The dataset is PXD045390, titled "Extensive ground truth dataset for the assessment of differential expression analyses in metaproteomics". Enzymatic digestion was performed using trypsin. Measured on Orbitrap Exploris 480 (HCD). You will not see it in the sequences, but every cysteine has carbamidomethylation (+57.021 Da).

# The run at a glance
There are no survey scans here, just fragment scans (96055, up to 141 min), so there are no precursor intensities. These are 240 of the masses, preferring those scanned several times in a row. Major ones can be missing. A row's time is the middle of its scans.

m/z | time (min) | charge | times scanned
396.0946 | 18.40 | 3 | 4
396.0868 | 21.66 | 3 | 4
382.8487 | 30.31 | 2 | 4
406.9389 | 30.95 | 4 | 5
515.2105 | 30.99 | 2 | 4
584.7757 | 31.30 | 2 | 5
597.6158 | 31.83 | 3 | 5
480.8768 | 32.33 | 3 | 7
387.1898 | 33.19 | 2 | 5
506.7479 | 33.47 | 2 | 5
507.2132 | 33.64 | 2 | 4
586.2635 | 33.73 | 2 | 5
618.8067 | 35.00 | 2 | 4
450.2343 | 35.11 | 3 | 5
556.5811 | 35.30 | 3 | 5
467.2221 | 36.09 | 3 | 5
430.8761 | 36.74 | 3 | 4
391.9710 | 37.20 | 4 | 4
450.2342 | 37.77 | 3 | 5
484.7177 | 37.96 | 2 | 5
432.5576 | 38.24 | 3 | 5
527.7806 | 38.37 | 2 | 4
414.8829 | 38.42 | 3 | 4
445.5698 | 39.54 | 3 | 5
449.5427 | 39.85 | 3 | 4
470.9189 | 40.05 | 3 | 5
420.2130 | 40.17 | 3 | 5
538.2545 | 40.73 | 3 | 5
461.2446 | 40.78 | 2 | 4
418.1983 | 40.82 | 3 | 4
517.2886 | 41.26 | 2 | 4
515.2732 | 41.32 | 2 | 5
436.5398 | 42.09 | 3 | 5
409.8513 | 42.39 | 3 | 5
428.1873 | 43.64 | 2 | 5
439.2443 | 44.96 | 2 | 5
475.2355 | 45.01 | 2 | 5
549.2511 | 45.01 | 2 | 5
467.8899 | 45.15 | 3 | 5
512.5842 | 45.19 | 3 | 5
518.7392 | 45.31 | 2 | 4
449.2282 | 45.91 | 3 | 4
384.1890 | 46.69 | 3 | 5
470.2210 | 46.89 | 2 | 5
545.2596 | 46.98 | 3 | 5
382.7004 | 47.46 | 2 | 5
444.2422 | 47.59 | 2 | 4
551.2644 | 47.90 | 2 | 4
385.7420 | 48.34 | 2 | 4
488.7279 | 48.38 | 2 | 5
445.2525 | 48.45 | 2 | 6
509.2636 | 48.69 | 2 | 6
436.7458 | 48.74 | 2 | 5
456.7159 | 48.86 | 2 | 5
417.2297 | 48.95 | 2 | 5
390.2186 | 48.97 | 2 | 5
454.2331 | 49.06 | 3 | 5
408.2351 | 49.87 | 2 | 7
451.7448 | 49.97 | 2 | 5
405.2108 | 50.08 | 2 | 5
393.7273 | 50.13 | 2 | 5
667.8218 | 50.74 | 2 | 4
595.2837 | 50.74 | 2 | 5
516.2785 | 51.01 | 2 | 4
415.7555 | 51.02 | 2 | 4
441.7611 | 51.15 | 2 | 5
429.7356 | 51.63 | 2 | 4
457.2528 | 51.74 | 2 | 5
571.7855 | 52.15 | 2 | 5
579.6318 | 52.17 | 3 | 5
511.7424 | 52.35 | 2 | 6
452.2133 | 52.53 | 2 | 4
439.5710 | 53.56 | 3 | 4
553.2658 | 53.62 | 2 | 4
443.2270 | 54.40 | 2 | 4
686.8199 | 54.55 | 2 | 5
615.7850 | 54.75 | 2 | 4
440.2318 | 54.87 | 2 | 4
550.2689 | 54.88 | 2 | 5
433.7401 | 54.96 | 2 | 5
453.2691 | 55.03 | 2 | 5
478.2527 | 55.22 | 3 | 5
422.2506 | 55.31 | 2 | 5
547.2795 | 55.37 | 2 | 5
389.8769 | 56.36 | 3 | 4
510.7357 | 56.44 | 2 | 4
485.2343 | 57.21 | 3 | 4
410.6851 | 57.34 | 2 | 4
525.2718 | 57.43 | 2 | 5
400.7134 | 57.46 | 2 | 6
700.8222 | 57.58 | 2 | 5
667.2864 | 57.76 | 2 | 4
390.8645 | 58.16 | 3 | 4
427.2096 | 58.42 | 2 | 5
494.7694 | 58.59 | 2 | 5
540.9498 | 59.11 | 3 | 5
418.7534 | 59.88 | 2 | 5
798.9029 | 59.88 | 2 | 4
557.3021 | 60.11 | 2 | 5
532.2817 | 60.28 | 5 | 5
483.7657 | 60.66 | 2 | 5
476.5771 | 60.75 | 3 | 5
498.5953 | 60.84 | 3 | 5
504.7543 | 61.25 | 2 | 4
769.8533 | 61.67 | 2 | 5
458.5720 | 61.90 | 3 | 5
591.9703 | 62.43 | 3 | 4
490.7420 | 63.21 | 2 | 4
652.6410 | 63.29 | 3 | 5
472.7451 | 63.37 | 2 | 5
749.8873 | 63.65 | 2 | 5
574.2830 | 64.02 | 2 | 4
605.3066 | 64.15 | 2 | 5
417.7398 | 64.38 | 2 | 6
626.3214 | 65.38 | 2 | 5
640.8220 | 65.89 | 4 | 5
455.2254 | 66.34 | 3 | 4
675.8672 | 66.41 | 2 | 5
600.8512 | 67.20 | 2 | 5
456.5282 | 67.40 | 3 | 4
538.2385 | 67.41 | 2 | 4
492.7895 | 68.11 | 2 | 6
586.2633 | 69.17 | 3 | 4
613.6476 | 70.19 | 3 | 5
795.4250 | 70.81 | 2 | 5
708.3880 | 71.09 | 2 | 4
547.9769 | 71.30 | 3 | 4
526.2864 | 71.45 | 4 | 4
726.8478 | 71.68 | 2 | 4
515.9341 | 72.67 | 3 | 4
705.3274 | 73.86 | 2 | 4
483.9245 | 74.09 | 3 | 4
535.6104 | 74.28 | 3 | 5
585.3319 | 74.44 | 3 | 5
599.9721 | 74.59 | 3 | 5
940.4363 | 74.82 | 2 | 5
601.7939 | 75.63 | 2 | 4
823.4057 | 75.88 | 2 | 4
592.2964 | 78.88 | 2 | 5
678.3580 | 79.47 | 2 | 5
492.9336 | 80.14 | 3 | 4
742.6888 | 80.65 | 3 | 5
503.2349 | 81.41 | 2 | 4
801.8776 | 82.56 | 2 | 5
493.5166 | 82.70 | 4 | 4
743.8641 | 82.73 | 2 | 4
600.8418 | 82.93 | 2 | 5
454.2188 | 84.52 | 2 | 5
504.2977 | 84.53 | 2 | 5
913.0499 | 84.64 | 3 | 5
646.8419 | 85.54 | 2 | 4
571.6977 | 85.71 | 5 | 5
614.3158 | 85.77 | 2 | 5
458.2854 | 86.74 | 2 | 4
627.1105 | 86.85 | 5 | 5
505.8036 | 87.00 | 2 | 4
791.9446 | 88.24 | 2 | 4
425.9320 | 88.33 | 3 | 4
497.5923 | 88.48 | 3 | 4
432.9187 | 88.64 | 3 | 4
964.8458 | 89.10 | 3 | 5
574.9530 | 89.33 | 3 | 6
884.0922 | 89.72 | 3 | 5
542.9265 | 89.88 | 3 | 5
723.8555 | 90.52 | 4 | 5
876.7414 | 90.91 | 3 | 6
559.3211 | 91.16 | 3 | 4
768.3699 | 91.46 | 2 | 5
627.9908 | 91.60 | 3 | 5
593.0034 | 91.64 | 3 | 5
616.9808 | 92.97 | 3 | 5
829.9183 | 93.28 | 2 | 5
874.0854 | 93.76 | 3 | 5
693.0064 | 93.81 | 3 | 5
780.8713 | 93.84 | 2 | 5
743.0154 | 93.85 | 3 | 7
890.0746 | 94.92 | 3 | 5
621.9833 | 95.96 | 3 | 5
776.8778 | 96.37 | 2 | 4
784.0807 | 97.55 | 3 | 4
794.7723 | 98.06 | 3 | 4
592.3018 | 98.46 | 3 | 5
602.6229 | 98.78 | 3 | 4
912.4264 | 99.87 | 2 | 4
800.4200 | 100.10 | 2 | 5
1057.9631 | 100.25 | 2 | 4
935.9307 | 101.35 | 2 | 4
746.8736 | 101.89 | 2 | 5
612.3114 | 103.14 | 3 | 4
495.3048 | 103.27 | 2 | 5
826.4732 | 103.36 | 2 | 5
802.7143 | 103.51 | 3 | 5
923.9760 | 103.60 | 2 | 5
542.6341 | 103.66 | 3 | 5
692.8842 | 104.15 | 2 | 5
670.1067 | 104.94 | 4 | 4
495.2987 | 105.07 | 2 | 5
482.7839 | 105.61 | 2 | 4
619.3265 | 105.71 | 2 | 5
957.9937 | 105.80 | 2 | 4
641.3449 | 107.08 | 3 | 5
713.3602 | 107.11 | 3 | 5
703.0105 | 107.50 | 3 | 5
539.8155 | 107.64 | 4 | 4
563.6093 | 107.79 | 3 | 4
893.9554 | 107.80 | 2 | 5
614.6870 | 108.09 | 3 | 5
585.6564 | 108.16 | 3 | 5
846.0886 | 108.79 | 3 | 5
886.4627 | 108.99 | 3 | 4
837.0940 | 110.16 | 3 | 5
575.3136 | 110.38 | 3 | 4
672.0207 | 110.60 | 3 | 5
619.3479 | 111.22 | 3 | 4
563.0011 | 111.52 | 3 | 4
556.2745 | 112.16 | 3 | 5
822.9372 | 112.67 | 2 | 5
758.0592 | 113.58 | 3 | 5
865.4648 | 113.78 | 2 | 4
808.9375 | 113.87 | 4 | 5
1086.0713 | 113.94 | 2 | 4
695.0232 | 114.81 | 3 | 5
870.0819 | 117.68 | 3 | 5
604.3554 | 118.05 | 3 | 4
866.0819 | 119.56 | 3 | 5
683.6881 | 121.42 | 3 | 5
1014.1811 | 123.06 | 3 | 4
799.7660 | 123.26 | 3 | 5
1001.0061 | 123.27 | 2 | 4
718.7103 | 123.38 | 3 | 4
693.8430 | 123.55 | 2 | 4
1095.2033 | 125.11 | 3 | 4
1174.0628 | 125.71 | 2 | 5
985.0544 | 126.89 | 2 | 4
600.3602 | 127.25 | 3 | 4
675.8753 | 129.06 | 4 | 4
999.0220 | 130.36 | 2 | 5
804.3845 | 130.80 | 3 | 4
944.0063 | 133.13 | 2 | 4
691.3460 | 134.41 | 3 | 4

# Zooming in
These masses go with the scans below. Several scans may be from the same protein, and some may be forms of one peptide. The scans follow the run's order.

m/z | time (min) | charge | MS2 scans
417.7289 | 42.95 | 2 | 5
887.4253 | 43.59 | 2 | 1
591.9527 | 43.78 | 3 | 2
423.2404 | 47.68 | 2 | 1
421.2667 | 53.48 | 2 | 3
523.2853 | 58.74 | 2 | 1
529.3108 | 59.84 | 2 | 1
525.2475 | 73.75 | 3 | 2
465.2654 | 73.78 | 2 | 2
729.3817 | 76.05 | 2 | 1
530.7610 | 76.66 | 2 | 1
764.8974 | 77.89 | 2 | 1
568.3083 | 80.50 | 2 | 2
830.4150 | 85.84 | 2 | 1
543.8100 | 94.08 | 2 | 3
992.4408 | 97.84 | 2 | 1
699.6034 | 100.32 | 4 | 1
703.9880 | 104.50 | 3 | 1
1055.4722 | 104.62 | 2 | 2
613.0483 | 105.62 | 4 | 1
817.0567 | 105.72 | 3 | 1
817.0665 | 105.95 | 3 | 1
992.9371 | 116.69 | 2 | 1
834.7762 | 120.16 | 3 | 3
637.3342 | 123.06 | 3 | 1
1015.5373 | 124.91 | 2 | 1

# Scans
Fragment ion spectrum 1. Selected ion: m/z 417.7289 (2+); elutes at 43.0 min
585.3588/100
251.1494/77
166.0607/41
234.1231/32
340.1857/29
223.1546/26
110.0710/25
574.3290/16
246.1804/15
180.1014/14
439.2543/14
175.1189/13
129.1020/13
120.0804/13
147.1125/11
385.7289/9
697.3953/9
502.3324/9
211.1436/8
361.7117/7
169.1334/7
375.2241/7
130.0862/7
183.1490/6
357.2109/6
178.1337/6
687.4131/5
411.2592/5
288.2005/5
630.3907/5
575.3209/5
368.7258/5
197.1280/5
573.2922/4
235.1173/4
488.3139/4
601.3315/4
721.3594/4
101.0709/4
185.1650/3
Suggested sequence: M[Oxidation]GQTLIR [fairly confident]
Source protein: 4-hydroxy-tetrahydrodipicolinate reductase (dapB, Q1MMY3, Rhizobium johnstonii)
Peaks accounted for: {"175.1189": "y1", "288.2005": "y2", "502.3324": "y4", "630.3907": "y5", "687.4131": "y6", "385.7289": "prec-CH4SO 2+", "101.0709": "Q immonium"}

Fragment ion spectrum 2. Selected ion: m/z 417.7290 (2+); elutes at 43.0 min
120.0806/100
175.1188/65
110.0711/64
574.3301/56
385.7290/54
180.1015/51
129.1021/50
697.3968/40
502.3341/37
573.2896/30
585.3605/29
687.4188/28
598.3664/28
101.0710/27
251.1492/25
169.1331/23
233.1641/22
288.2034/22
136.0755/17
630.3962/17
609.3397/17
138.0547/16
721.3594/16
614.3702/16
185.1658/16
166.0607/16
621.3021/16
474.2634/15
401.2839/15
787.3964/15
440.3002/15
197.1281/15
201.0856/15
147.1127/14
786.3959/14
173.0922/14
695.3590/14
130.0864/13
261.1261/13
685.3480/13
The same precursor as scan 1 and at about the same time. Shared peaks include that scan's y1, y2, y4, y5 and y6.
Suggested sequence: M[Oxidation]GQTLIR [confident]
Source protein: 4-hydroxy-tetrahydrodipicolinate reductase (dapB, Q1MMY3, Rhizobium johnstonii)
Peaks accounted for: {"175.1188": "y1", "288.2034": "y2", "401.2839": "y3", "502.3341": "y4", "630.3962": "y5", "687.4188": "y6", "385.7290": "prec-CH4SO 2+", "101.0710": "Q immonium"}

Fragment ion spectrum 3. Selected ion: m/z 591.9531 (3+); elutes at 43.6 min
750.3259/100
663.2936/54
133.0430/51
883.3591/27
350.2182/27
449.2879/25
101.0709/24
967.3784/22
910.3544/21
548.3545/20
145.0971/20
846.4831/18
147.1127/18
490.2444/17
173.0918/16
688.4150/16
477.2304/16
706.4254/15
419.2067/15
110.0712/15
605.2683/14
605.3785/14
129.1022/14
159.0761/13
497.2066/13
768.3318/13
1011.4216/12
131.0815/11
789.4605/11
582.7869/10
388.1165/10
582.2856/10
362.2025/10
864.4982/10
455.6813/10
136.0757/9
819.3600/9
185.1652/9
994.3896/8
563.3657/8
Suggested sequence: IVHVVGTTGCSADDNTK [confident]
Source protein: 4-hydroxy-tetrahydrodipicolinate reductase (dapB, Q1MMY3, Rhizobium johnstonii)
Peaks accounted for: {"147.1127": "y1", "362.2025": "y3", "477.2304": "y4", "663.2936": "y6", "750.3259": "y7", "910.3544": "y8", "455.6813": "y8 2+", "967.3784": "y9", "350.2182": "b3", "449.2879": "b4", "548.3545": "b5", "605.3785": "b6", "706.4254": "b7", "864.4982": "b9", "129.1022": "y1-H2O", "173.0918": "y3-NH3 2+", "688.4150": "b7-H2O", "789.4605": "b8-H2O", "846.4831": "b9-H2O", "185.1652": "a2", "131.0815": "internal-GT-CO", "159.0761": "internal-GT", "110.0712": "H immonium", "133.0430": "C(cam) immonium"}

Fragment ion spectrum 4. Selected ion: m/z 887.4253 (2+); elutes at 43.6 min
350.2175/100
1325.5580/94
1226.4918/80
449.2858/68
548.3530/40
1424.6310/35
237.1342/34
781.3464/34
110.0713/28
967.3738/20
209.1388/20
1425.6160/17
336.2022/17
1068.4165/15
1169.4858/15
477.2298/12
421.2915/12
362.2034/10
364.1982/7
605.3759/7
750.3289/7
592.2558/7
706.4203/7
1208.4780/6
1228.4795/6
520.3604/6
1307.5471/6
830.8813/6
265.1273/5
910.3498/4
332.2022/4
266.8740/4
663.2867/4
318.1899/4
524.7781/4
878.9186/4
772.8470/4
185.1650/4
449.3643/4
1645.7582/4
Same neutral mass as scan 3, at another charge and at about the same time. The peaks in common include that scan's b6, b7, y3, y4, y6, y7, y8 and y9.
Suggested sequence: IVHVVGTTGCSADDNTK [confident]
Source protein: 4-hydroxy-tetrahydrodipicolinate reductase (dapB, Q1MMY3, Rhizobium johnstonii)
Peaks accounted for: {"362.2034": "y3", "477.2298": "y4", "592.2558": "y5", "663.2867": "y6", "750.3289": "y7", "910.3498": "y8", "967.3738": "y9", "1068.4165": "y10", "1226.4918": "y12", "1325.5580": "y13", "1424.6310": "y14", "781.3464": "y15 2+", "830.8813": "y16 2+", "350.2175": "b3", "449.2858": "b4", "548.3530": "b5", "605.3759": "b6", "706.4203": "b7", "1208.4780": "y12-H2O", "1307.5471": "y13-H2O", "185.1650": "a2", "421.2915": "a4", "520.3604": "a5", "878.9186": "prec-NH3 2+", "209.1388": "internal-VH-CO", "237.1342": "internal-VH", "336.2022": "internal-VHV", "110.0713": "H immonium"}

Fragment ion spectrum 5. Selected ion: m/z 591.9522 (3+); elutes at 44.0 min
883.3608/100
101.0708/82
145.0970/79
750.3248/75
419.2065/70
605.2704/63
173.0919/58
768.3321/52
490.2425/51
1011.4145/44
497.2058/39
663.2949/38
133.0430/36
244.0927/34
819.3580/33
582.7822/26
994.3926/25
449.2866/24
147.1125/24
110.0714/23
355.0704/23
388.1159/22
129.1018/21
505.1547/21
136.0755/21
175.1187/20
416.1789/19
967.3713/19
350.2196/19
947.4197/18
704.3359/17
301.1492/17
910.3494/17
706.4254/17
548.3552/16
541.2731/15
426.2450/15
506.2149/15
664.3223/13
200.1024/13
Same neutral mass as scan 4, in a different charge state and at about the same time. Shared peaks include scan 4's b3, b4, b5, b7, y6, y7, y8 and y9.
Suggested sequence: IVHVVGTTGCSADDNTK [confident]
Source protein: 4-hydroxy-tetrahydrodipicolinate reductase (dapB, Q1MMY3, Rhizobium johnstonii)
Peaks accounted for: {"147.1125": "y1", "663.2949": "y6", "750.3248": "y7", "910.3494": "y8", "967.3713": "y9", "350.2196": "b3", "449.2866": "b4", "548.3552": "b5", "706.4254": "b7", "129.1018": "y1-H2O", "173.0919": "y3-NH3 2+", "110.0714": "H immonium", "133.0430": "C(cam) immonium"}
Likely interfering peptide: TAQDYDAPM[Oxidation]R (2+), giving y1 175.1187, b3 301.1492, b4 416.1789, y3 419.2065, y4 490.2425, y5 605.2704, y6 768.3321, y7 883.3608, y8 1011.4145

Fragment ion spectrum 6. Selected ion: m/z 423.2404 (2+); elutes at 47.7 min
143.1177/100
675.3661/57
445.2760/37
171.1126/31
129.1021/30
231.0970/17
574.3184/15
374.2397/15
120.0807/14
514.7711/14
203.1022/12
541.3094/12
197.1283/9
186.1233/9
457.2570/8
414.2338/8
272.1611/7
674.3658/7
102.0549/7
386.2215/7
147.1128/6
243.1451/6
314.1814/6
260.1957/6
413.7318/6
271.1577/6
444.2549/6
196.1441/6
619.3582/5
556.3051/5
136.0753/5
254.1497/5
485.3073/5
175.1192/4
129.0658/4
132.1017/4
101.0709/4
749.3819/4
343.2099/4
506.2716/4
Suggested sequence: GITEAGGKL [leaning] / GITEAGGKI [doubtful]
Source protein: Mannose-6-phosphate isomerase (RL3363, Q1MDX7, Rhizobium johnstonii)
Peaks accounted for (top candidate): {"132.1017": "y1", "260.1957": "y2", "374.2397": "y4", "445.2760": "y5", "574.3184": "y6", "675.3661": "y7", "171.1126": "b2", "272.1611": "b3", "556.3051": "y6-H2O", "254.1497": "b3-H2O", "143.1177": "a2", "414.2338": "prec-H2O 2+", "101.0709": "internal-AG-CO", "129.0658": "internal-AG", "186.1233": "internal-GK", "203.1022": "internal-TE-CO", "231.0970": "internal-TE", "243.1451": "internal-GGK", "314.1814": "internal-AGGK", "102.0549": "E immonium"}

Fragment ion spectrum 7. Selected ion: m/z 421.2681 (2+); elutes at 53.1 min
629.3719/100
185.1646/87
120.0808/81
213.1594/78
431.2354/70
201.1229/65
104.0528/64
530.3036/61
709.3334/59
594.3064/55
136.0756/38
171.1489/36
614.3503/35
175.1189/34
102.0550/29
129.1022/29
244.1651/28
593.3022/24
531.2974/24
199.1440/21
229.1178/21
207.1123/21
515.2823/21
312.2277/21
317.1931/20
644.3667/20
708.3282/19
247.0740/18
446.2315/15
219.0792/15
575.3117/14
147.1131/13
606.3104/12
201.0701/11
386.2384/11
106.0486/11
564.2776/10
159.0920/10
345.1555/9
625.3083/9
Suggested sequence: LVVVGAAGR [confident]
Source protein: 4-hydroxy-tetrahydrodipicolinate reductase (dapB, Q1MMY3, Rhizobium johnstonii)
Peaks accounted for: {"175.1189": "y1", "431.2354": "y5", "530.3036": "y6", "629.3719": "y7", "213.1594": "b2", "312.2277": "b3", "185.1646": "a2"}
Likely interfering peptide: MDFEAAR (2+), giving b2 247.0740, y3 317.1931, y4 446.2315, y5 593.3022, y6 708.3282

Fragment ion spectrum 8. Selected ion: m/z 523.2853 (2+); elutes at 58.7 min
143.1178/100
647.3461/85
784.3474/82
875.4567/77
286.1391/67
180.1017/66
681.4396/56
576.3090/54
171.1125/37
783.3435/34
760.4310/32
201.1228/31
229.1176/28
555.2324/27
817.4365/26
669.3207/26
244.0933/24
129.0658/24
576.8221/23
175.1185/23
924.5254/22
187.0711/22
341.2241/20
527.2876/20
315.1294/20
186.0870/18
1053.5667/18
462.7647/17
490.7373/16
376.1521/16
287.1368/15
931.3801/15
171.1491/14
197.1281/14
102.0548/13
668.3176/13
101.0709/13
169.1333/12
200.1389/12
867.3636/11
Suggested sequence: GIDLASQSVR [confident]
Source protein: 4-hydroxy-tetrahydrodipicolinate reductase (dapB, Q1MMY3, Rhizobium johnstonii)
Peaks accounted for: {"175.1185": "y1", "576.3090": "y5", "647.3461": "y6", "760.4310": "y7", "875.4567": "y8", "171.1125": "b2", "286.1391": "b3", "668.3176": "b7-NH3", "143.1178": "a2", "287.1368": "internal-ASQ", "101.0709": "Q immonium"}

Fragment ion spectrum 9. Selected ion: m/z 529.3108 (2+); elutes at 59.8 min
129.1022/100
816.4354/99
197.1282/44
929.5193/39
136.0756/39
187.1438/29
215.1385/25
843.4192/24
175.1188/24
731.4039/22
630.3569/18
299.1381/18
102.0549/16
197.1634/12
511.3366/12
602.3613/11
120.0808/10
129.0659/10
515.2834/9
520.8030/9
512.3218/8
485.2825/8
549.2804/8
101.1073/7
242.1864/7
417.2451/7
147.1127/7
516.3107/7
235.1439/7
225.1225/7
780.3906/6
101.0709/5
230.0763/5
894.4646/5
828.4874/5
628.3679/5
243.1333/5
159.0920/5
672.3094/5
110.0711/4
Suggested sequence: KIWNVIER [confident]
Source protein: Mannose-6-phosphate isomerase (RL3363, Q1MDX7, Rhizobium johnstonii)
Peaks accounted for: {"175.1188": "y1", "417.2451": "y3", "516.3107": "y4", "630.3569": "y5", "816.4354": "y6", "929.5193": "y7", "242.1864": "b2", "101.1073": "a1", "520.8030": "prec-NH3 2+", "102.0549": "E immonium", "159.0920": "W immonium"}

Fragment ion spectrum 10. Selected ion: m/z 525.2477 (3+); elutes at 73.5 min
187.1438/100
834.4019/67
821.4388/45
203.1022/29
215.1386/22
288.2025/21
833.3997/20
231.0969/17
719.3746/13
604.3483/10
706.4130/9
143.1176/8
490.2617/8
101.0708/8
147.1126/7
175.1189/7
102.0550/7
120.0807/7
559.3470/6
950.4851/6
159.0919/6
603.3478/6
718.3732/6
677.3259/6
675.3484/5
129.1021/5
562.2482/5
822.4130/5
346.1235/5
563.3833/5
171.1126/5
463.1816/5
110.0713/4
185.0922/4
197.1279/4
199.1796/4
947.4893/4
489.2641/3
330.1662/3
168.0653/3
Suggested sequence: VAEHFDAEWNLDK [fairly confident]
Source protein: Mannose-6-phosphate isomerase (RL3363, Q1MDX7, Rhizobium johnstonii)
Peaks accounted for: {"147.1126": "y1", "489.2641": "y4", "675.3484": "y5", "171.1126": "b2", "129.1021": "y1-H2O", "143.1176": "a2", "102.0550": "E immonium", "110.0713": "H immonium", "120.0807": "F immonium", "159.0919": "W immonium"}
Likely interfering peptide: TLDDLSDIR (2+), giving y1 175.1189, b2 215.1386, y2 288.2025, b3 330.1662, y4 490.2617, y5 603.3478, y6 718.3732, y7 833.3997

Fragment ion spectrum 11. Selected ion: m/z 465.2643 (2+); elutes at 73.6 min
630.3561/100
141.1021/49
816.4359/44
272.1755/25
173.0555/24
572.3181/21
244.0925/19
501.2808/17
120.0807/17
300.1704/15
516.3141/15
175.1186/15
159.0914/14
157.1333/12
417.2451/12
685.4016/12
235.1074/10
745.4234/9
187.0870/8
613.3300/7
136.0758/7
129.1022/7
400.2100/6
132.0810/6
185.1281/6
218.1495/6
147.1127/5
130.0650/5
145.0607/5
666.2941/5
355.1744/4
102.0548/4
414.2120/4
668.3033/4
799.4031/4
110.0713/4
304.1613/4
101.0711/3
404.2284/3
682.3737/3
Relative to scan 9, this peptide measures about 128.09 Da lighter. Shared peaks include that scan's y1, y3, y4, y5 and y6.
Suggested sequence: IWNVIER [confident]
Source protein: Mannose-6-phosphate isomerase (RL3363, Q1MDX7, Rhizobium johnstonii)
Peaks accounted for: {"175.1186": "y1", "304.1613": "y2", "417.2451": "y3", "516.3141": "y4", "630.3561": "y5", "816.4359": "y6", "300.1704": "b2", "414.2120": "b3", "613.3300": "y5-NH3", "799.4031": "y6-NH3", "400.2100": "y6-NH3 2+", "272.1755": "a2", "102.0548": "E immonium", "159.0914": "W immonium"}

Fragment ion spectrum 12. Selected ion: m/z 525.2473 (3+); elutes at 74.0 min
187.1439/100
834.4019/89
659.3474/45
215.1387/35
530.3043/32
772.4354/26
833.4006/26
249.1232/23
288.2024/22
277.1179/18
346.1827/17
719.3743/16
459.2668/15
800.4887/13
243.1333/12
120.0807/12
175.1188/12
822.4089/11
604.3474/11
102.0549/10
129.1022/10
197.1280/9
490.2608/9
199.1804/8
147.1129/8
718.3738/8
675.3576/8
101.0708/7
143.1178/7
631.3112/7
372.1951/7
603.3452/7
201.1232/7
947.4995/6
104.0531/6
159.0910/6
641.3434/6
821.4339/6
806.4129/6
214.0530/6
Suggested sequence: VAEHFDAEWNLDK [tentative]
Source protein: Mannose-6-phosphate isomerase (RL3363, Q1MDX7, Rhizobium johnstonii), if the peptide is right
Peaks accounted for: {"147.1129": "y1", "675.3576": "y5", "129.1022": "y1-H2O", "143.1178": "a2", "102.0549": "E immonium", "120.0807": "F immonium", "159.0910": "W immonium"}
Likely interfering peptide: TLDDLSDIR (2+), giving y1 175.1188, b2 215.1387, y2 288.2024, y4 490.2608, y5 603.3452, y6 718.3738, y7 833.4006

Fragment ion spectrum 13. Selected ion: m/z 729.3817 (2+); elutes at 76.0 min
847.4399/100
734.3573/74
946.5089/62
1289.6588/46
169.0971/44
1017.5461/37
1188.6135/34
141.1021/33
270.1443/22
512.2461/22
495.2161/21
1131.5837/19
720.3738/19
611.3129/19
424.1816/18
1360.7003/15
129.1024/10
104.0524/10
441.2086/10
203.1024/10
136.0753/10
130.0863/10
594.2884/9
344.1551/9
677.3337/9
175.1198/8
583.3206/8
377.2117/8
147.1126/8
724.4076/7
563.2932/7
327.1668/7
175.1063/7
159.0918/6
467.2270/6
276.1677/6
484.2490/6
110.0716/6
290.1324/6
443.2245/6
Suggested sequence: PATGNAVLGNWTTR [confident]
Source protein: Mannose-6-phosphate isomerase (RL3363, Q1MDX7, Rhizobium johnstonii)
Peaks accounted for: {"175.1198": "y1", "276.1677": "y2", "377.2117": "y3", "563.2932": "y4", "677.3337": "y5", "734.3573": "y6", "847.4399": "y7", "946.5089": "y8", "1017.5461": "y9", "1131.5837": "y10", "1188.6135": "y11", "1289.6588": "y12", "1360.7003": "y13", "169.0971": "b2", "270.1443": "b3", "327.1668": "b4", "441.2086": "b5", "512.2461": "b6", "611.3129": "b7", "724.4076": "b8", "424.1816": "b5-NH3", "495.2161": "b6-NH3", "594.2884": "b7-NH3", "141.1021": "a2", "484.2490": "a6", "583.3206": "a7", "720.3738": "prec-H2O 2+", "175.1063": "internal-TT-CO", "203.1024": "internal-TT", "344.1551": "internal-ATGN", "159.0918": "W immonium"}

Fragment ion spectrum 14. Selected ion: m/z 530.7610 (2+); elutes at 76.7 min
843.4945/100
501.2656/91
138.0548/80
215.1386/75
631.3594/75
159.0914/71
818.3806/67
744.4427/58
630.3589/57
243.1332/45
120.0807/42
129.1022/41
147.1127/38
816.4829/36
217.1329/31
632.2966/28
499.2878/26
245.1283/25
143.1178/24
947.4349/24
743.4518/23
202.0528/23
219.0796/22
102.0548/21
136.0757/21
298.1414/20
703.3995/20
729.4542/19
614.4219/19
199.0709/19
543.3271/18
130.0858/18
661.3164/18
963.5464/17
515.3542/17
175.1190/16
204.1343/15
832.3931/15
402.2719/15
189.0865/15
Suggested sequence: IEWMPDAAK [confident]
Source protein: Mannose-6-phosphate isomerase (RL3363, Q1MDX7, Rhizobium johnstonii)
Peaks accounted for: {"147.1127": "y1", "501.2656": "y5", "632.2966": "y6", "818.3806": "y7", "947.4349": "y8", "243.1332": "b2", "129.1022": "y1-H2O", "130.0858": "y1-NH3", "215.1386": "a2", "102.0548": "E immonium", "159.0914": "W immonium"}
Likely interfering peptide: AM[Oxidation]NDVLAALK (2+), giving b2 219.0796, y4 402.2719, y5 515.3542, y6 614.4219, y8 843.4945

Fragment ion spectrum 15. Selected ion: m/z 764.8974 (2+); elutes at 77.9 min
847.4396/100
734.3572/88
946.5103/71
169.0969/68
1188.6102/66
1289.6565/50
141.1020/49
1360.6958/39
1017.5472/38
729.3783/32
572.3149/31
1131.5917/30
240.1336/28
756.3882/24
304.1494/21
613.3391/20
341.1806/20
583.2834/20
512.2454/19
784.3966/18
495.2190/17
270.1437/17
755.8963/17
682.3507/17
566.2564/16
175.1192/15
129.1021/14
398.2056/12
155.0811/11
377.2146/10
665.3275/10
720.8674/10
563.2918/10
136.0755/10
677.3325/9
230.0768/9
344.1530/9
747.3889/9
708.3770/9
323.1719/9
Compared with scan 13, this peptide measures about 71.03 Da heavier. Recurring here: that scan's y6, y7, y8, y9, y10, y11, y12 and y13. Shifted by that mass: that scan's b2 to 240.1336 (b3 here), b3 to 341.1806 (b4 here), b4 to 398.2056 (b5 here), b5 to 512.2454 (b6 here), b6 to 583.2834 (b7 here).
Suggested sequence: APATGNAVLGNWTTR [confident]
Source protein: Mannose-6-phosphate isomerase (RL3363, Q1MDX7, Rhizobium johnstonii)
Peaks accounted for: {"175.1192": "y1", "377.2146": "y3", "563.2918": "y4", "677.3325": "y5", "734.3572": "y6", "847.4396": "y7", "946.5103": "y8", "1017.5472": "y9", "1131.5917": "y10", "1188.6102": "y11", "1289.6565": "y12", "1360.6958": "y13", "729.3783": "y14 2+", "169.0969": "b2", "240.1336": "b3", "341.1806": "b4", "398.2056": "b5", "512.2454": "b6", "583.2834": "b7", "682.3507": "b8", "720.8674": "y14-NH3 2+", "323.1719": "b4-H2O", "495.2190": "b6-NH3", "566.2564": "b7-NH3", "665.3275": "b8-NH3", "141.1020": "a2", "755.8963": "prec-H2O 2+", "756.3882": "prec-NH3 2+", "270.1437": "internal-PAT", "344.1530": "internal-ATGN"}

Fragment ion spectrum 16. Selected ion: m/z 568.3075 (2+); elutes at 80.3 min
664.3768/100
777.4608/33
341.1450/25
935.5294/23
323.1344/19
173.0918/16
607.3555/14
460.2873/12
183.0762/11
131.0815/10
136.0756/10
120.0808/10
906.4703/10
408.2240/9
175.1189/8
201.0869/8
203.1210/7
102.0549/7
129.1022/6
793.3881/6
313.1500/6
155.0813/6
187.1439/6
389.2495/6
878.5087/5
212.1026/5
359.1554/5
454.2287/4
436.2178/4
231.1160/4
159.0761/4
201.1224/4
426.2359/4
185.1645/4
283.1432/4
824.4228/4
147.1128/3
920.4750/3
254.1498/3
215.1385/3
Suggested sequence: EAGTIGFATLR [confident]
Source protein: 4-hydroxy-tetrahydrodipicolinate reductase (dapB, Q1MMY3, Rhizobium johnstonii)
Peaks accounted for: {"175.1189": "y1", "389.2495": "y3", "460.2873": "y4", "607.3555": "y5", "664.3768": "y6", "777.4608": "y7", "878.5087": "y8", "935.5294": "y9", "201.0869": "b2", "359.1554": "b4", "183.0762": "b2-H2O", "341.1450": "b4-H2O", "454.2287": "b5-H2O", "102.0549": "a1", "173.0918": "a2", "131.0815": "internal-GT-CO", "159.0761": "internal-GT", "187.1439": "internal-TI-CO", "215.1385": "internal-TI", "120.0808": "F immonium"}

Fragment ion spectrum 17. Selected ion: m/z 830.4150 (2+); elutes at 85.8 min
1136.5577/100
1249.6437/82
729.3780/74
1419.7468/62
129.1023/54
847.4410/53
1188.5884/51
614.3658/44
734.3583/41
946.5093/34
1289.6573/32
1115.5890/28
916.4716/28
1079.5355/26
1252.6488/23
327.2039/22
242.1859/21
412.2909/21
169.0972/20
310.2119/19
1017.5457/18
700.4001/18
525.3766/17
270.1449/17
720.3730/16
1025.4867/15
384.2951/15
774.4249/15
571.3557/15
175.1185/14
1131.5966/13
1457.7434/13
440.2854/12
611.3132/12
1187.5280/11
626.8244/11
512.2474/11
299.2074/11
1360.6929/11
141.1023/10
Against scan 15, this peptide measures about 131.04 Da heavier. Shared peaks include that scan's y6, y7, y8, y9, y10, y12, y13 and y14 2+.
Suggested sequence: MAPATGNAVLGNWTTR [confident]
Source protein: Mannose-6-phosphate isomerase (RL3363, Q1MDX7, Rhizobium johnstonii)
Peaks accounted for: {"175.1185": "y1", "734.3583": "y6", "847.4410": "y7", "946.5093": "y8", "1017.5457": "y9", "1131.5966": "y10", "1289.6573": "y12", "1360.6929": "y13", "1457.7434": "y14", "729.3780": "y14 2+", "720.3730": "y14-H2O 2+", "1079.5355": "b12-H2O", "270.1449": "internal-PAT", "512.2474": "internal-PATGNA"}

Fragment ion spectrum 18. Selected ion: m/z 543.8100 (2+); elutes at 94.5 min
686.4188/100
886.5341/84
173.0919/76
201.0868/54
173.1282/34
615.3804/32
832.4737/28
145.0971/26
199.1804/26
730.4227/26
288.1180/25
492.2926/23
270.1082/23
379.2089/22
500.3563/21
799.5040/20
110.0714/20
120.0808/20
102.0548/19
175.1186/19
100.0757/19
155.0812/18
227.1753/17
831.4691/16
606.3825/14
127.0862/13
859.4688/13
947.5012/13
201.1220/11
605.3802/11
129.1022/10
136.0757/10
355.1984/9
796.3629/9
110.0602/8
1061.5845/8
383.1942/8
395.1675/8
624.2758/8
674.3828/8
Suggested sequence: AESIADLVIR [confident]
Source protein: Mannose-6-phosphate isomerase (RL3363, Q1MDX7, Rhizobium johnstonii)
Peaks accounted for: {"175.1186": "y1", "500.3563": "y4", "615.3804": "y5", "686.4188": "y6", "799.5040": "y7", "886.5341": "y8", "201.0868": "b2", "288.1180": "b3", "270.1082": "b3-H2O", "383.1942": "b4-H2O", "173.0919": "a2", "173.1282": "internal-SI-CO", "201.1220": "internal-SI", "102.0548": "E immonium"}
Likely interfering peptide: ATGEAHLDPEILFGR (3+), giving y3 379.2089, y4 492.2926, y5 605.3802, y7 831.4691

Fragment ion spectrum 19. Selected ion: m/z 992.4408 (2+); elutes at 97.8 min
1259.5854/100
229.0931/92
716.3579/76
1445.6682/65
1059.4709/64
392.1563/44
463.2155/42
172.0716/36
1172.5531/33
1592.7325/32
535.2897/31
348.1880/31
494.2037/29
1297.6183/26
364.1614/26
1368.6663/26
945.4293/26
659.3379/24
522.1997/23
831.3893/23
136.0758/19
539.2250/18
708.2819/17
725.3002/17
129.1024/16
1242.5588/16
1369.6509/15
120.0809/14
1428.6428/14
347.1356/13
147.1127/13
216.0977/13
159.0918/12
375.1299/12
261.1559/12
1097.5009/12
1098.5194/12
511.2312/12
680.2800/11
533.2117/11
Suggested sequence: NGGYFWSLNNDGPVDSNK [confident]
Source protein: Mannose-6-phosphate isomerase (RL3363, Q1MDX7, Rhizobium johnstonii)
Peaks accounted for: {"147.1127": "y1", "261.1559": "y2", "348.1880": "y3", "463.2155": "y4", "659.3379": "y6", "716.3579": "y7", "831.3893": "y8", "945.4293": "y9", "1059.4709": "y10", "1172.5531": "y11", "1259.5854": "y12", "1445.6682": "y13", "1592.7325": "y14", "172.0716": "b2", "229.0931": "b3", "392.1563": "b4", "539.2250": "b5", "725.3002": "b6", "129.1024": "y1-H2O", "1242.5588": "y12-NH3", "1428.6428": "y13-NH3", "375.1299": "b4-NH3", "522.1997": "b5-NH3", "708.2819": "b6-NH3", "364.1614": "a4", "511.2312": "a5", "120.0809": "F immonium", "136.0758": "Y immonium", "159.0918": "W immonium"}

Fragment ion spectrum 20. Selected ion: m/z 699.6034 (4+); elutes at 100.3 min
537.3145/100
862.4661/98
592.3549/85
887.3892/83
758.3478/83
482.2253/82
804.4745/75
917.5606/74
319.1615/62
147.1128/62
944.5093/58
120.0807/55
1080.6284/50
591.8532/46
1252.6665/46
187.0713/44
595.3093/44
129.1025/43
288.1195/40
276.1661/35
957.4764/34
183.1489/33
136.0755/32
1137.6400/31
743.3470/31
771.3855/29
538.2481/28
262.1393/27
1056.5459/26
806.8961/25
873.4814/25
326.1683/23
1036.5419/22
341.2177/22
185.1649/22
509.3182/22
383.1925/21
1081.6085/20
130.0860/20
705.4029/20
Suggested sequence: GGSVIGEHSVLFAGEGEIVTLSHSAADR [tentative]
Source protein: 4-hydroxy-tetrahydrodipicolinate reductase (dapB, Q1MMY3, Rhizobium johnstonii), if the peptide is right
Peaks accounted for: {"743.3470": "y7", "957.4764": "y9", "1056.5459": "y10", "771.3855": "y15 2+", "806.8961": "y16 2+", "1036.5419": "b11", "120.0807": "F immonium"}

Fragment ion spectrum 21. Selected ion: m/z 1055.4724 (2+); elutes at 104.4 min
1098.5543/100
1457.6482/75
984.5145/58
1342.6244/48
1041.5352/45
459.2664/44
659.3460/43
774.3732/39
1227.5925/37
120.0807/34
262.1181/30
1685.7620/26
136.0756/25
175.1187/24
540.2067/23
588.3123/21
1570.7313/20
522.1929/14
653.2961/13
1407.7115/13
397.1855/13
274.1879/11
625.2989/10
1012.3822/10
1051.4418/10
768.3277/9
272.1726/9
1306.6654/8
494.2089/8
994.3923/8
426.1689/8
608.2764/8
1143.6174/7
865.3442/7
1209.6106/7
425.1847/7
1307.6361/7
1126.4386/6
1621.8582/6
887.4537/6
Suggested sequence: GGFYDLDDEGGPLDAEGQVR [confident]
Source protein: Mannose-6-phosphate isomerase (RL3363, Q1MDX7, Rhizobium johnstonii)
Peaks accounted for: {"175.1187": "y1", "274.1879": "y2", "459.2664": "y4", "588.3123": "y5", "659.3460": "y6", "774.3732": "y7", "887.4537": "y8", "984.5145": "y9", "1041.5352": "y10", "1098.5543": "y11", "1227.5925": "y12", "1342.6244": "y13", "1457.6482": "y14", "1570.7313": "y15", "1685.7620": "y16", "262.1181": "b3", "425.1847": "b4", "540.2067": "b5", "653.2961": "b6", "768.3277": "b7", "1012.3822": "b9", "1126.4386": "b11", "522.1929": "b5-H2O", "865.3442": "b8-H2O", "994.3923": "b9-H2O", "397.1855": "a4", "625.2989": "a6", "426.1689": "internal-FYD", "120.0807": "F immonium", "136.0756": "Y immonium"}

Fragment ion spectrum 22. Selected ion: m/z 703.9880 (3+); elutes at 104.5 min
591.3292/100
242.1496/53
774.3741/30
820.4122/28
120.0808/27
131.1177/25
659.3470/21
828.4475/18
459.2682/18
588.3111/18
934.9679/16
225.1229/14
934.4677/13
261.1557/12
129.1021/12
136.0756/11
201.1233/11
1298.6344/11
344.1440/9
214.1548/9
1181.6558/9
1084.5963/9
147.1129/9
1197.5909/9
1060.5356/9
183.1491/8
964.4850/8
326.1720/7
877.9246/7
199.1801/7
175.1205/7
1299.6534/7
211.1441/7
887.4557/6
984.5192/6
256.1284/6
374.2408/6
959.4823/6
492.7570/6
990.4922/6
The same neutral mass as scan 21, at another charge and at about the same time. Recurring here: scan 21's y1, y4, y5, y6, y7, y8 and y9.
Suggested sequence: GGFYDLDDEGGPLDAEGQVR [fairly confident] / GGFYDLDDQGGPLDAEGQVR isolated at M+1 [doubtful]
Source protein: Mannose-6-phosphate isomerase (RL3363, Q1MDX7, Rhizobium johnstonii)
Peaks accounted for (top candidate): {"175.1205": "y1", "459.2682": "y4", "588.3111": "y5", "659.3470": "y6", "774.3741": "y7", "887.4557": "y8", "984.5192": "y9", "492.7570": "y9 2+", "326.1720": "internal-PLD", "344.1440": "internal-DLD", "120.0808": "F immonium", "136.0756": "Y immonium"}

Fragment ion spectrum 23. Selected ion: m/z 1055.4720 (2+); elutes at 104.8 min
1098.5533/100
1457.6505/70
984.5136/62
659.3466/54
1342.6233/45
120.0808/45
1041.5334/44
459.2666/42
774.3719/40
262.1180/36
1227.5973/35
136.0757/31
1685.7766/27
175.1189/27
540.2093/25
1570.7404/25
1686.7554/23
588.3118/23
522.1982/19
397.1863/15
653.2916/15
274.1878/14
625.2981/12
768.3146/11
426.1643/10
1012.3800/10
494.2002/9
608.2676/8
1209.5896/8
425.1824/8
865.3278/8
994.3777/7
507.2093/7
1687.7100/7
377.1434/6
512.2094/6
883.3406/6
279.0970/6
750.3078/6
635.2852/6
The same precursor as scan 21 and at about the same time. The peaks in common include scan 21's y9, y10, y11, y12, y13, y14, y15 and y16.
Suggested sequence: GGFYDLDDEGGPLDAEGQVR [confident]
Source protein: Mannose-6-phosphate isomerase (RL3363, Q1MDX7, Rhizobium johnstonii)
Peaks accounted for: {"175.1189": "y1", "274.1878": "y2", "459.2666": "y4", "588.3118": "y5", "659.3466": "y6", "774.3719": "y7", "984.5136": "y9", "1041.5334": "y10", "1098.5533": "y11", "1227.5973": "y12", "1342.6233": "y13", "1457.6505": "y14", "1570.7404": "y15", "1685.7766": "y16", "262.1180": "b3", "425.1824": "b4", "540.2093": "b5", "653.2916": "b6", "768.3146": "b7", "883.3406": "b8", "1012.3800": "b9", "1209.5896": "y12-H2O", "522.1982": "b5-H2O", "635.2852": "b6-H2O", "750.3078": "b7-H2O", "865.3278": "b8-H2O", "994.3777": "b9-H2O", "397.1863": "a4", "625.2981": "a6", "279.0970": "internal-YD", "426.1643": "internal-FYD", "507.2093": "internal-YDLD", "120.0808": "F immonium", "136.0757": "Y immonium"}

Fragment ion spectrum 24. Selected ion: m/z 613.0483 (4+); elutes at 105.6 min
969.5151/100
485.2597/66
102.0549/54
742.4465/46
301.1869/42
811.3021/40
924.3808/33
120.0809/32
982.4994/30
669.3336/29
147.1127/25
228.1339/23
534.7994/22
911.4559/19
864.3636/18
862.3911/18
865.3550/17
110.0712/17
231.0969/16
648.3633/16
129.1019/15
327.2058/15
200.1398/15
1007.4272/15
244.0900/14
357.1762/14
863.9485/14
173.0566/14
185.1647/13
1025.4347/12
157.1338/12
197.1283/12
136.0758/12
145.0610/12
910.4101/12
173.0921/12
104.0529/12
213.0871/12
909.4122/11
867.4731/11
Suggested sequence: NGGWHEELTEDLVPSHSLFPGK [tentative]
Source protein: Mannose-6-phosphate isomerase (RL3363, Q1MDX7, Rhizobium johnstonii) (or a close relative), if the peptide is right
Peaks accounted for: {"147.1127": "y1", "301.1869": "y3", "969.5151": "y9", "485.2597": "y9 2+", "534.7994": "y10 2+", "129.1019": "y1-H2O", "1007.4272": "b9-NH3", "669.3336": "internal-PSHSLF", "102.0549": "E immonium", "110.0712": "H immonium", "120.0809": "F immonium"}

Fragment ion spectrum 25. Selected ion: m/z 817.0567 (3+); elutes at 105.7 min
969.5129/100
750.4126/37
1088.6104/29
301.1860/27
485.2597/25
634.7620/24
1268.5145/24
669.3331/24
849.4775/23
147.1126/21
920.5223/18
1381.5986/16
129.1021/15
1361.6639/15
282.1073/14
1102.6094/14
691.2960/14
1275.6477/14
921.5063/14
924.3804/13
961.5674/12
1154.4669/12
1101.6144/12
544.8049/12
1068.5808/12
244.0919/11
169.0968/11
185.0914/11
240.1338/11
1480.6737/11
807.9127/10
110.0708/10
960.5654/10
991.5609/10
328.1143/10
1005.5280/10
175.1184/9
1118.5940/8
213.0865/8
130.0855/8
Suggested sequence: NGGWHEELTEDLVPSHSLFPGK [tentative]
Source protein: Mannose-6-phosphate isomerase (RL3363, Q1MDX7, Rhizobium johnstonii) (or a close relative), if the peptide is right
Peaks accounted for: {"147.1126": "y1", "301.1860": "y3", "969.5129": "y9", "485.2597": "y9 2+", "1068.5808": "y10", "1268.5145": "b11", "634.7620": "b11 2+", "1381.5986": "b12", "691.2960": "b12 2+", "1480.6737": "b13", "129.1021": "y1-H2O", "130.0855": "y1-NH3", "185.0914": "internal-PS", "669.3331": "internal-PSHSLF", "110.0708": "H immonium"}

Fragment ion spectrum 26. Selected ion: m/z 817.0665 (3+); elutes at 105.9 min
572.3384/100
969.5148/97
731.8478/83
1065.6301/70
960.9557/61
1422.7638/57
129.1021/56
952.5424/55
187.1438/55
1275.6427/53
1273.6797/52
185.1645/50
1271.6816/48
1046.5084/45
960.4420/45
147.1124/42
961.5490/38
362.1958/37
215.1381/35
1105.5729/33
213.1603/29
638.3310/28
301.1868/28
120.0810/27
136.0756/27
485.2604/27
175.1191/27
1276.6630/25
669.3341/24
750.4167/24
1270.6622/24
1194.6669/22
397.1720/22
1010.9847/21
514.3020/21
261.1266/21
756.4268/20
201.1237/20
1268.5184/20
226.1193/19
Suggested sequence: N[Deamidated]GGWHEELTENLVPSHSLFPGK [tentative] / NGGWHEELTEN[Deamidated]LVPSHSLFPGK [doubtful]
Source protein: Mannose-6-phosphate isomerase (RL3363, Q1MDX7, Rhizobium johnstonii), if the peptide is right
Peaks accounted for (top candidate): {"147.1124": "y1", "301.1868": "y3", "969.5148": "y9", "485.2604": "y9 2+", "1268.5184": "b11", "129.1021": "y1-H2O", "669.3341": "internal-PSHSLF", "120.0810": "F immonium"}

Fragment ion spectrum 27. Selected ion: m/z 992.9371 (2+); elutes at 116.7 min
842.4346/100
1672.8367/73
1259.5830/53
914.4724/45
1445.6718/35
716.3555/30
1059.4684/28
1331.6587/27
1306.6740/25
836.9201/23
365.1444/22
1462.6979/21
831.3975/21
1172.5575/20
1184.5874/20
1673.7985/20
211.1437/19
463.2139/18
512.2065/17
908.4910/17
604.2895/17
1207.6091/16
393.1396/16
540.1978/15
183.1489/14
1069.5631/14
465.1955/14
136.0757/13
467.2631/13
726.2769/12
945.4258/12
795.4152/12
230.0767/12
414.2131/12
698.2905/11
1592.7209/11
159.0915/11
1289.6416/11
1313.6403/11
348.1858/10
Relative to scan 19, the neutral mass is about 0.99 Da heavier. The peaks in common include that scan's y4, y7, y9, y10, y11, y12, y13 and y14. Shifted by that mass: scan 19's b4 to 393.1396.
Suggested sequence: N[Deamidated]GGYFWSLNNDGPVDSNK [confident]
Source protein: Mannose-6-phosphate isomerase (RL3363, Q1MDX7, Rhizobium johnstonii)
Peaks accounted for: {"348.1858": "y3", "463.2139": "y4", "716.3555": "y7", "945.4258": "y9", "1059.4684": "y10", "1172.5575": "y11", "1259.5830": "y12", "1445.6718": "y13", "1592.7209": "y14", "230.0767": "b3", "393.1396": "b4", "365.1444": "a4", "136.0757": "Y immonium", "159.0915": "W immonium"}

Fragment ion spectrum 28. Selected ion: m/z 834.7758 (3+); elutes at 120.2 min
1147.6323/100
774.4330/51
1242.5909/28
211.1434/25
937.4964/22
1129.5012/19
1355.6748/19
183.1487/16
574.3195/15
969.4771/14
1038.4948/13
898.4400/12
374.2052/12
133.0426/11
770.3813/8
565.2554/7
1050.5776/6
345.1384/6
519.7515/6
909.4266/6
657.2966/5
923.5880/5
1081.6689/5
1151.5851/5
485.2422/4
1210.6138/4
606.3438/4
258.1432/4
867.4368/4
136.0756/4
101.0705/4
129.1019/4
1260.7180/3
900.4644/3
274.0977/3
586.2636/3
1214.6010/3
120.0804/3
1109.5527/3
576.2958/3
Suggested sequence: GDIYHALQACLIPLYPATGSLTK [confident]
Source protein: Mannose-6-phosphate isomerase (RL3363, Q1MDX7, Rhizobium johnstonii)
Peaks accounted for: {"606.3438": "y6", "774.4330": "y8", "937.4964": "y9", "1050.5776": "y10", "1147.6323": "y11", "574.3195": "y11 2+", "1260.7180": "y12", "586.2636": "b5", "657.2966": "b6", "770.3813": "b7", "898.4400": "b8", "969.4771": "b9", "485.2422": "b9 2+", "1129.5012": "b10", "565.2554": "b10 2+", "1242.5909": "b11", "1355.6748": "b12", "129.1019": "y1-H2O", "258.1432": "a3", "1214.6010": "a11", "183.1487": "internal-IP-CO", "211.1434": "internal-IP", "374.2052": "internal-PLY", "101.0705": "Q immonium", "133.0426": "C(cam) immonium", "136.0756": "Y immonium"}

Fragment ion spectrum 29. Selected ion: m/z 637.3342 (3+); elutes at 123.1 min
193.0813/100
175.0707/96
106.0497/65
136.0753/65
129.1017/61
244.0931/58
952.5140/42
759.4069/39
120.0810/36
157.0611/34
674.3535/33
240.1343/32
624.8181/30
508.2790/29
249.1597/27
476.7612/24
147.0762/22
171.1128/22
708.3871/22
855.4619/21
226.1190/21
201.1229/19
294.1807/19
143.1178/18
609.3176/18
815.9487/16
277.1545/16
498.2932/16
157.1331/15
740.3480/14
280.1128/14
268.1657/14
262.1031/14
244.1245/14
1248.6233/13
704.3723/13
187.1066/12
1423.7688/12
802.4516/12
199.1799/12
Suggested sequence: DKKPGLYSMLDVLGLSSS [fairly confident]
Source protein: 4-hydroxy-tetrahydrodipicolinate reductase (dapB, Q1MMY3, Rhizobium johnstonii)
Peaks accounted for: {"106.0497": "y1", "193.0813": "y2", "280.1128": "y3", "244.1245": "b2", "802.4516": "b7", "1248.6233": "b11", "624.8181": "b11 2+", "674.3535": "b12 2+", "759.4069": "b14 2+", "815.9487": "b15 2+", "175.0707": "y2-H2O", "262.1031": "y3-H2O", "226.1190": "b2-H2O", "508.2790": "b5-H2O", "143.1178": "internal-GL-CO", "171.1128": "internal-GL", "201.1229": "internal-LS", "249.1597": "internal-LY-CO", "268.1657": "internal-PGL", "277.1545": "internal-LY", "136.0753": "Y immonium"}

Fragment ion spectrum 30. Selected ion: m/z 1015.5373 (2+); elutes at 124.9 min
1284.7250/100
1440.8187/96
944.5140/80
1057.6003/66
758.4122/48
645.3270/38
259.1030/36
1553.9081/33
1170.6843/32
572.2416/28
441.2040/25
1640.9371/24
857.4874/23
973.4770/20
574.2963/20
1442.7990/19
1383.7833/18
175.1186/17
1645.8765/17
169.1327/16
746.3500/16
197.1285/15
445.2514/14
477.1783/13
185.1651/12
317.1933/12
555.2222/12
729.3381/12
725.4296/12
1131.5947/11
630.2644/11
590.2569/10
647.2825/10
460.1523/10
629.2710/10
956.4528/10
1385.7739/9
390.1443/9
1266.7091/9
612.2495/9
Suggested sequence: SGNMSLGVNLLSVLAEQAAR [confident]
Source protein: 4-hydroxy-tetrahydrodipicolinate reductase (dapB, Q1MMY3, Rhizobium johnstonii)
Peaks accounted for: {"175.1186": "y1", "317.1933": "y3", "445.2514": "y4", "574.2963": "y5", "645.3270": "y6", "758.4122": "y7", "857.4874": "y8", "944.5140": "y9", "1057.6003": "y10", "1170.6843": "y11", "1284.7250": "y12", "1383.7833": "y13", "1440.8187": "y14", "1553.9081": "y15", "1640.9371": "y16", "259.1030": "b3", "390.1443": "b4", "477.1783": "b5", "590.2569": "b6", "647.2825": "b7", "746.3500": "b8", "973.4770": "b10", "1266.7091": "y12-H2O", "460.1523": "b5-NH3", "572.2416": "b6-H2O", "629.2710": "b7-H2O", "956.4528": "b10-NH3"}

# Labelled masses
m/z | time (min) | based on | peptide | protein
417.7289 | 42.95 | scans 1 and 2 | M[Oxidation]GQTLIR | dapB
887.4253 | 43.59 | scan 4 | IVHVVGTTGCSADDNTK | dapB
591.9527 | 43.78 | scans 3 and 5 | IVHVVGTTGCSADDNTK | dapB
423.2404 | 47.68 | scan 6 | GITEAGGKL (I or L uncertain) | Mannose-6-phosphate isomerase (Q1MDX7)
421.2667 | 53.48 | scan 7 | LVVVGAAGR | dapB
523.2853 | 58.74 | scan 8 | GIDLASQSVR | dapB
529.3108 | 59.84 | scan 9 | KIWNVIER | Mannose-6-phosphate isomerase (Q1MDX7)
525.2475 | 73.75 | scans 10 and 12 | VAEHFDAEWNLDK | Mannose-6-phosphate isomerase (Q1MDX7)
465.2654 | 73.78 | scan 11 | IWNVIER | Mannose-6-phosphate isomerase (Q1MDX7)
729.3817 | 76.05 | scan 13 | PATGNAVLGNWTTR | Mannose-6-phosphate isomerase (Q1MDX7)
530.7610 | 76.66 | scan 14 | IEWMPDAAK | Mannose-6-phosphate isomerase (Q1MDX7)
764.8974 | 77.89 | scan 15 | APATGNAVLGNWTTR | Mannose-6-phosphate isomerase (Q1MDX7)
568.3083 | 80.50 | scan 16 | EAGTIGFATLR | dapB
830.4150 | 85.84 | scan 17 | MAPATGNAVLGNWTTR | Mannose-6-phosphate isomerase (Q1MDX7)
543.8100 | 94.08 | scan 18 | AESIADLVIR | Mannose-6-phosphate isomerase (Q1MDX7)
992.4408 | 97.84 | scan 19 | NGGYFWSLNNDGPVDSNK | Mannose-6-phosphate isomerase (Q1MDX7)
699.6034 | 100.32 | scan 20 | GGSVIGEHSVLFAGEGEIVTLSHSAADR (uncertain) | dapB, if the peptide is right
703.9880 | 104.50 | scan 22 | GGFYDLDDEGGPLDAEGQVR | Mannose-6-phosphate isomerase (Q1MDX7)
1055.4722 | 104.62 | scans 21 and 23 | GGFYDLDDEGGPLDAEGQVR | Mannose-6-phosphate isomerase (Q1MDX7)
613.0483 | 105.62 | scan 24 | NGGWHEELTEDLVPSHSLFPGK (uncertain) | Mannose-6-phosphate isomerase (Q1MDX7) (or a close relative), if the peptide is right
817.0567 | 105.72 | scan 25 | NGGWHEELTEDLVPSHSLFPGK (uncertain) | Mannose-6-phosphate isomerase (Q1MDX7) (or a close relative), if the peptide is right
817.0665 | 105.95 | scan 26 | N[Deamidated]GGWHEELTENLVPSHSLFPGK (only a guess) | Mannose-6-phosphate isomerase (Q1MDX7), if the peptide is right
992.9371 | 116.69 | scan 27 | N[Deamidated]GGYFWSLNNDGPVDSNK | Mannose-6-phosphate isomerase (Q1MDX7)
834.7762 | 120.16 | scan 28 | GDIYHALQACLIPLYPATGSLTK | Mannose-6-phosphate isomerase (Q1MDX7)
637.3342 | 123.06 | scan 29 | DKKPGLYSMLDVLGLSSS | dapB
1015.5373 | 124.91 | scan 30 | SGNMSLGVNLLSVLAEQAAR | dapB

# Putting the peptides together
- Scans 1, 2, 3, 4, 5, 7, 8, 16, 29 and 30: 7 peptides of 4-hydroxy-tetrahydrodipicolinate reductase (dapB, Q1MMY3, Rhizobium johnstonii). These scans cover residues 8-23, 97-113, 126-145, 184-193, 203-213 and 257-274 of its 274 residues. Scan 20 may belong here too.
- Scans 6, 9, 10, 11, 13, 14, 15, 17, 18, 19, 21, 22, 23, 27 and 28: 12 peptides of Mannose-6-phosphate isomerase (RL3363, Q1MDX7, Rhizobium johnstonii). These scans cover residues 1-16, 43-62, 105-122, 213-222, 232-244, 281-289, 352-359 and 388-419 of its 419 residues. Scans 12, 24, 25 and 26 may belong here too.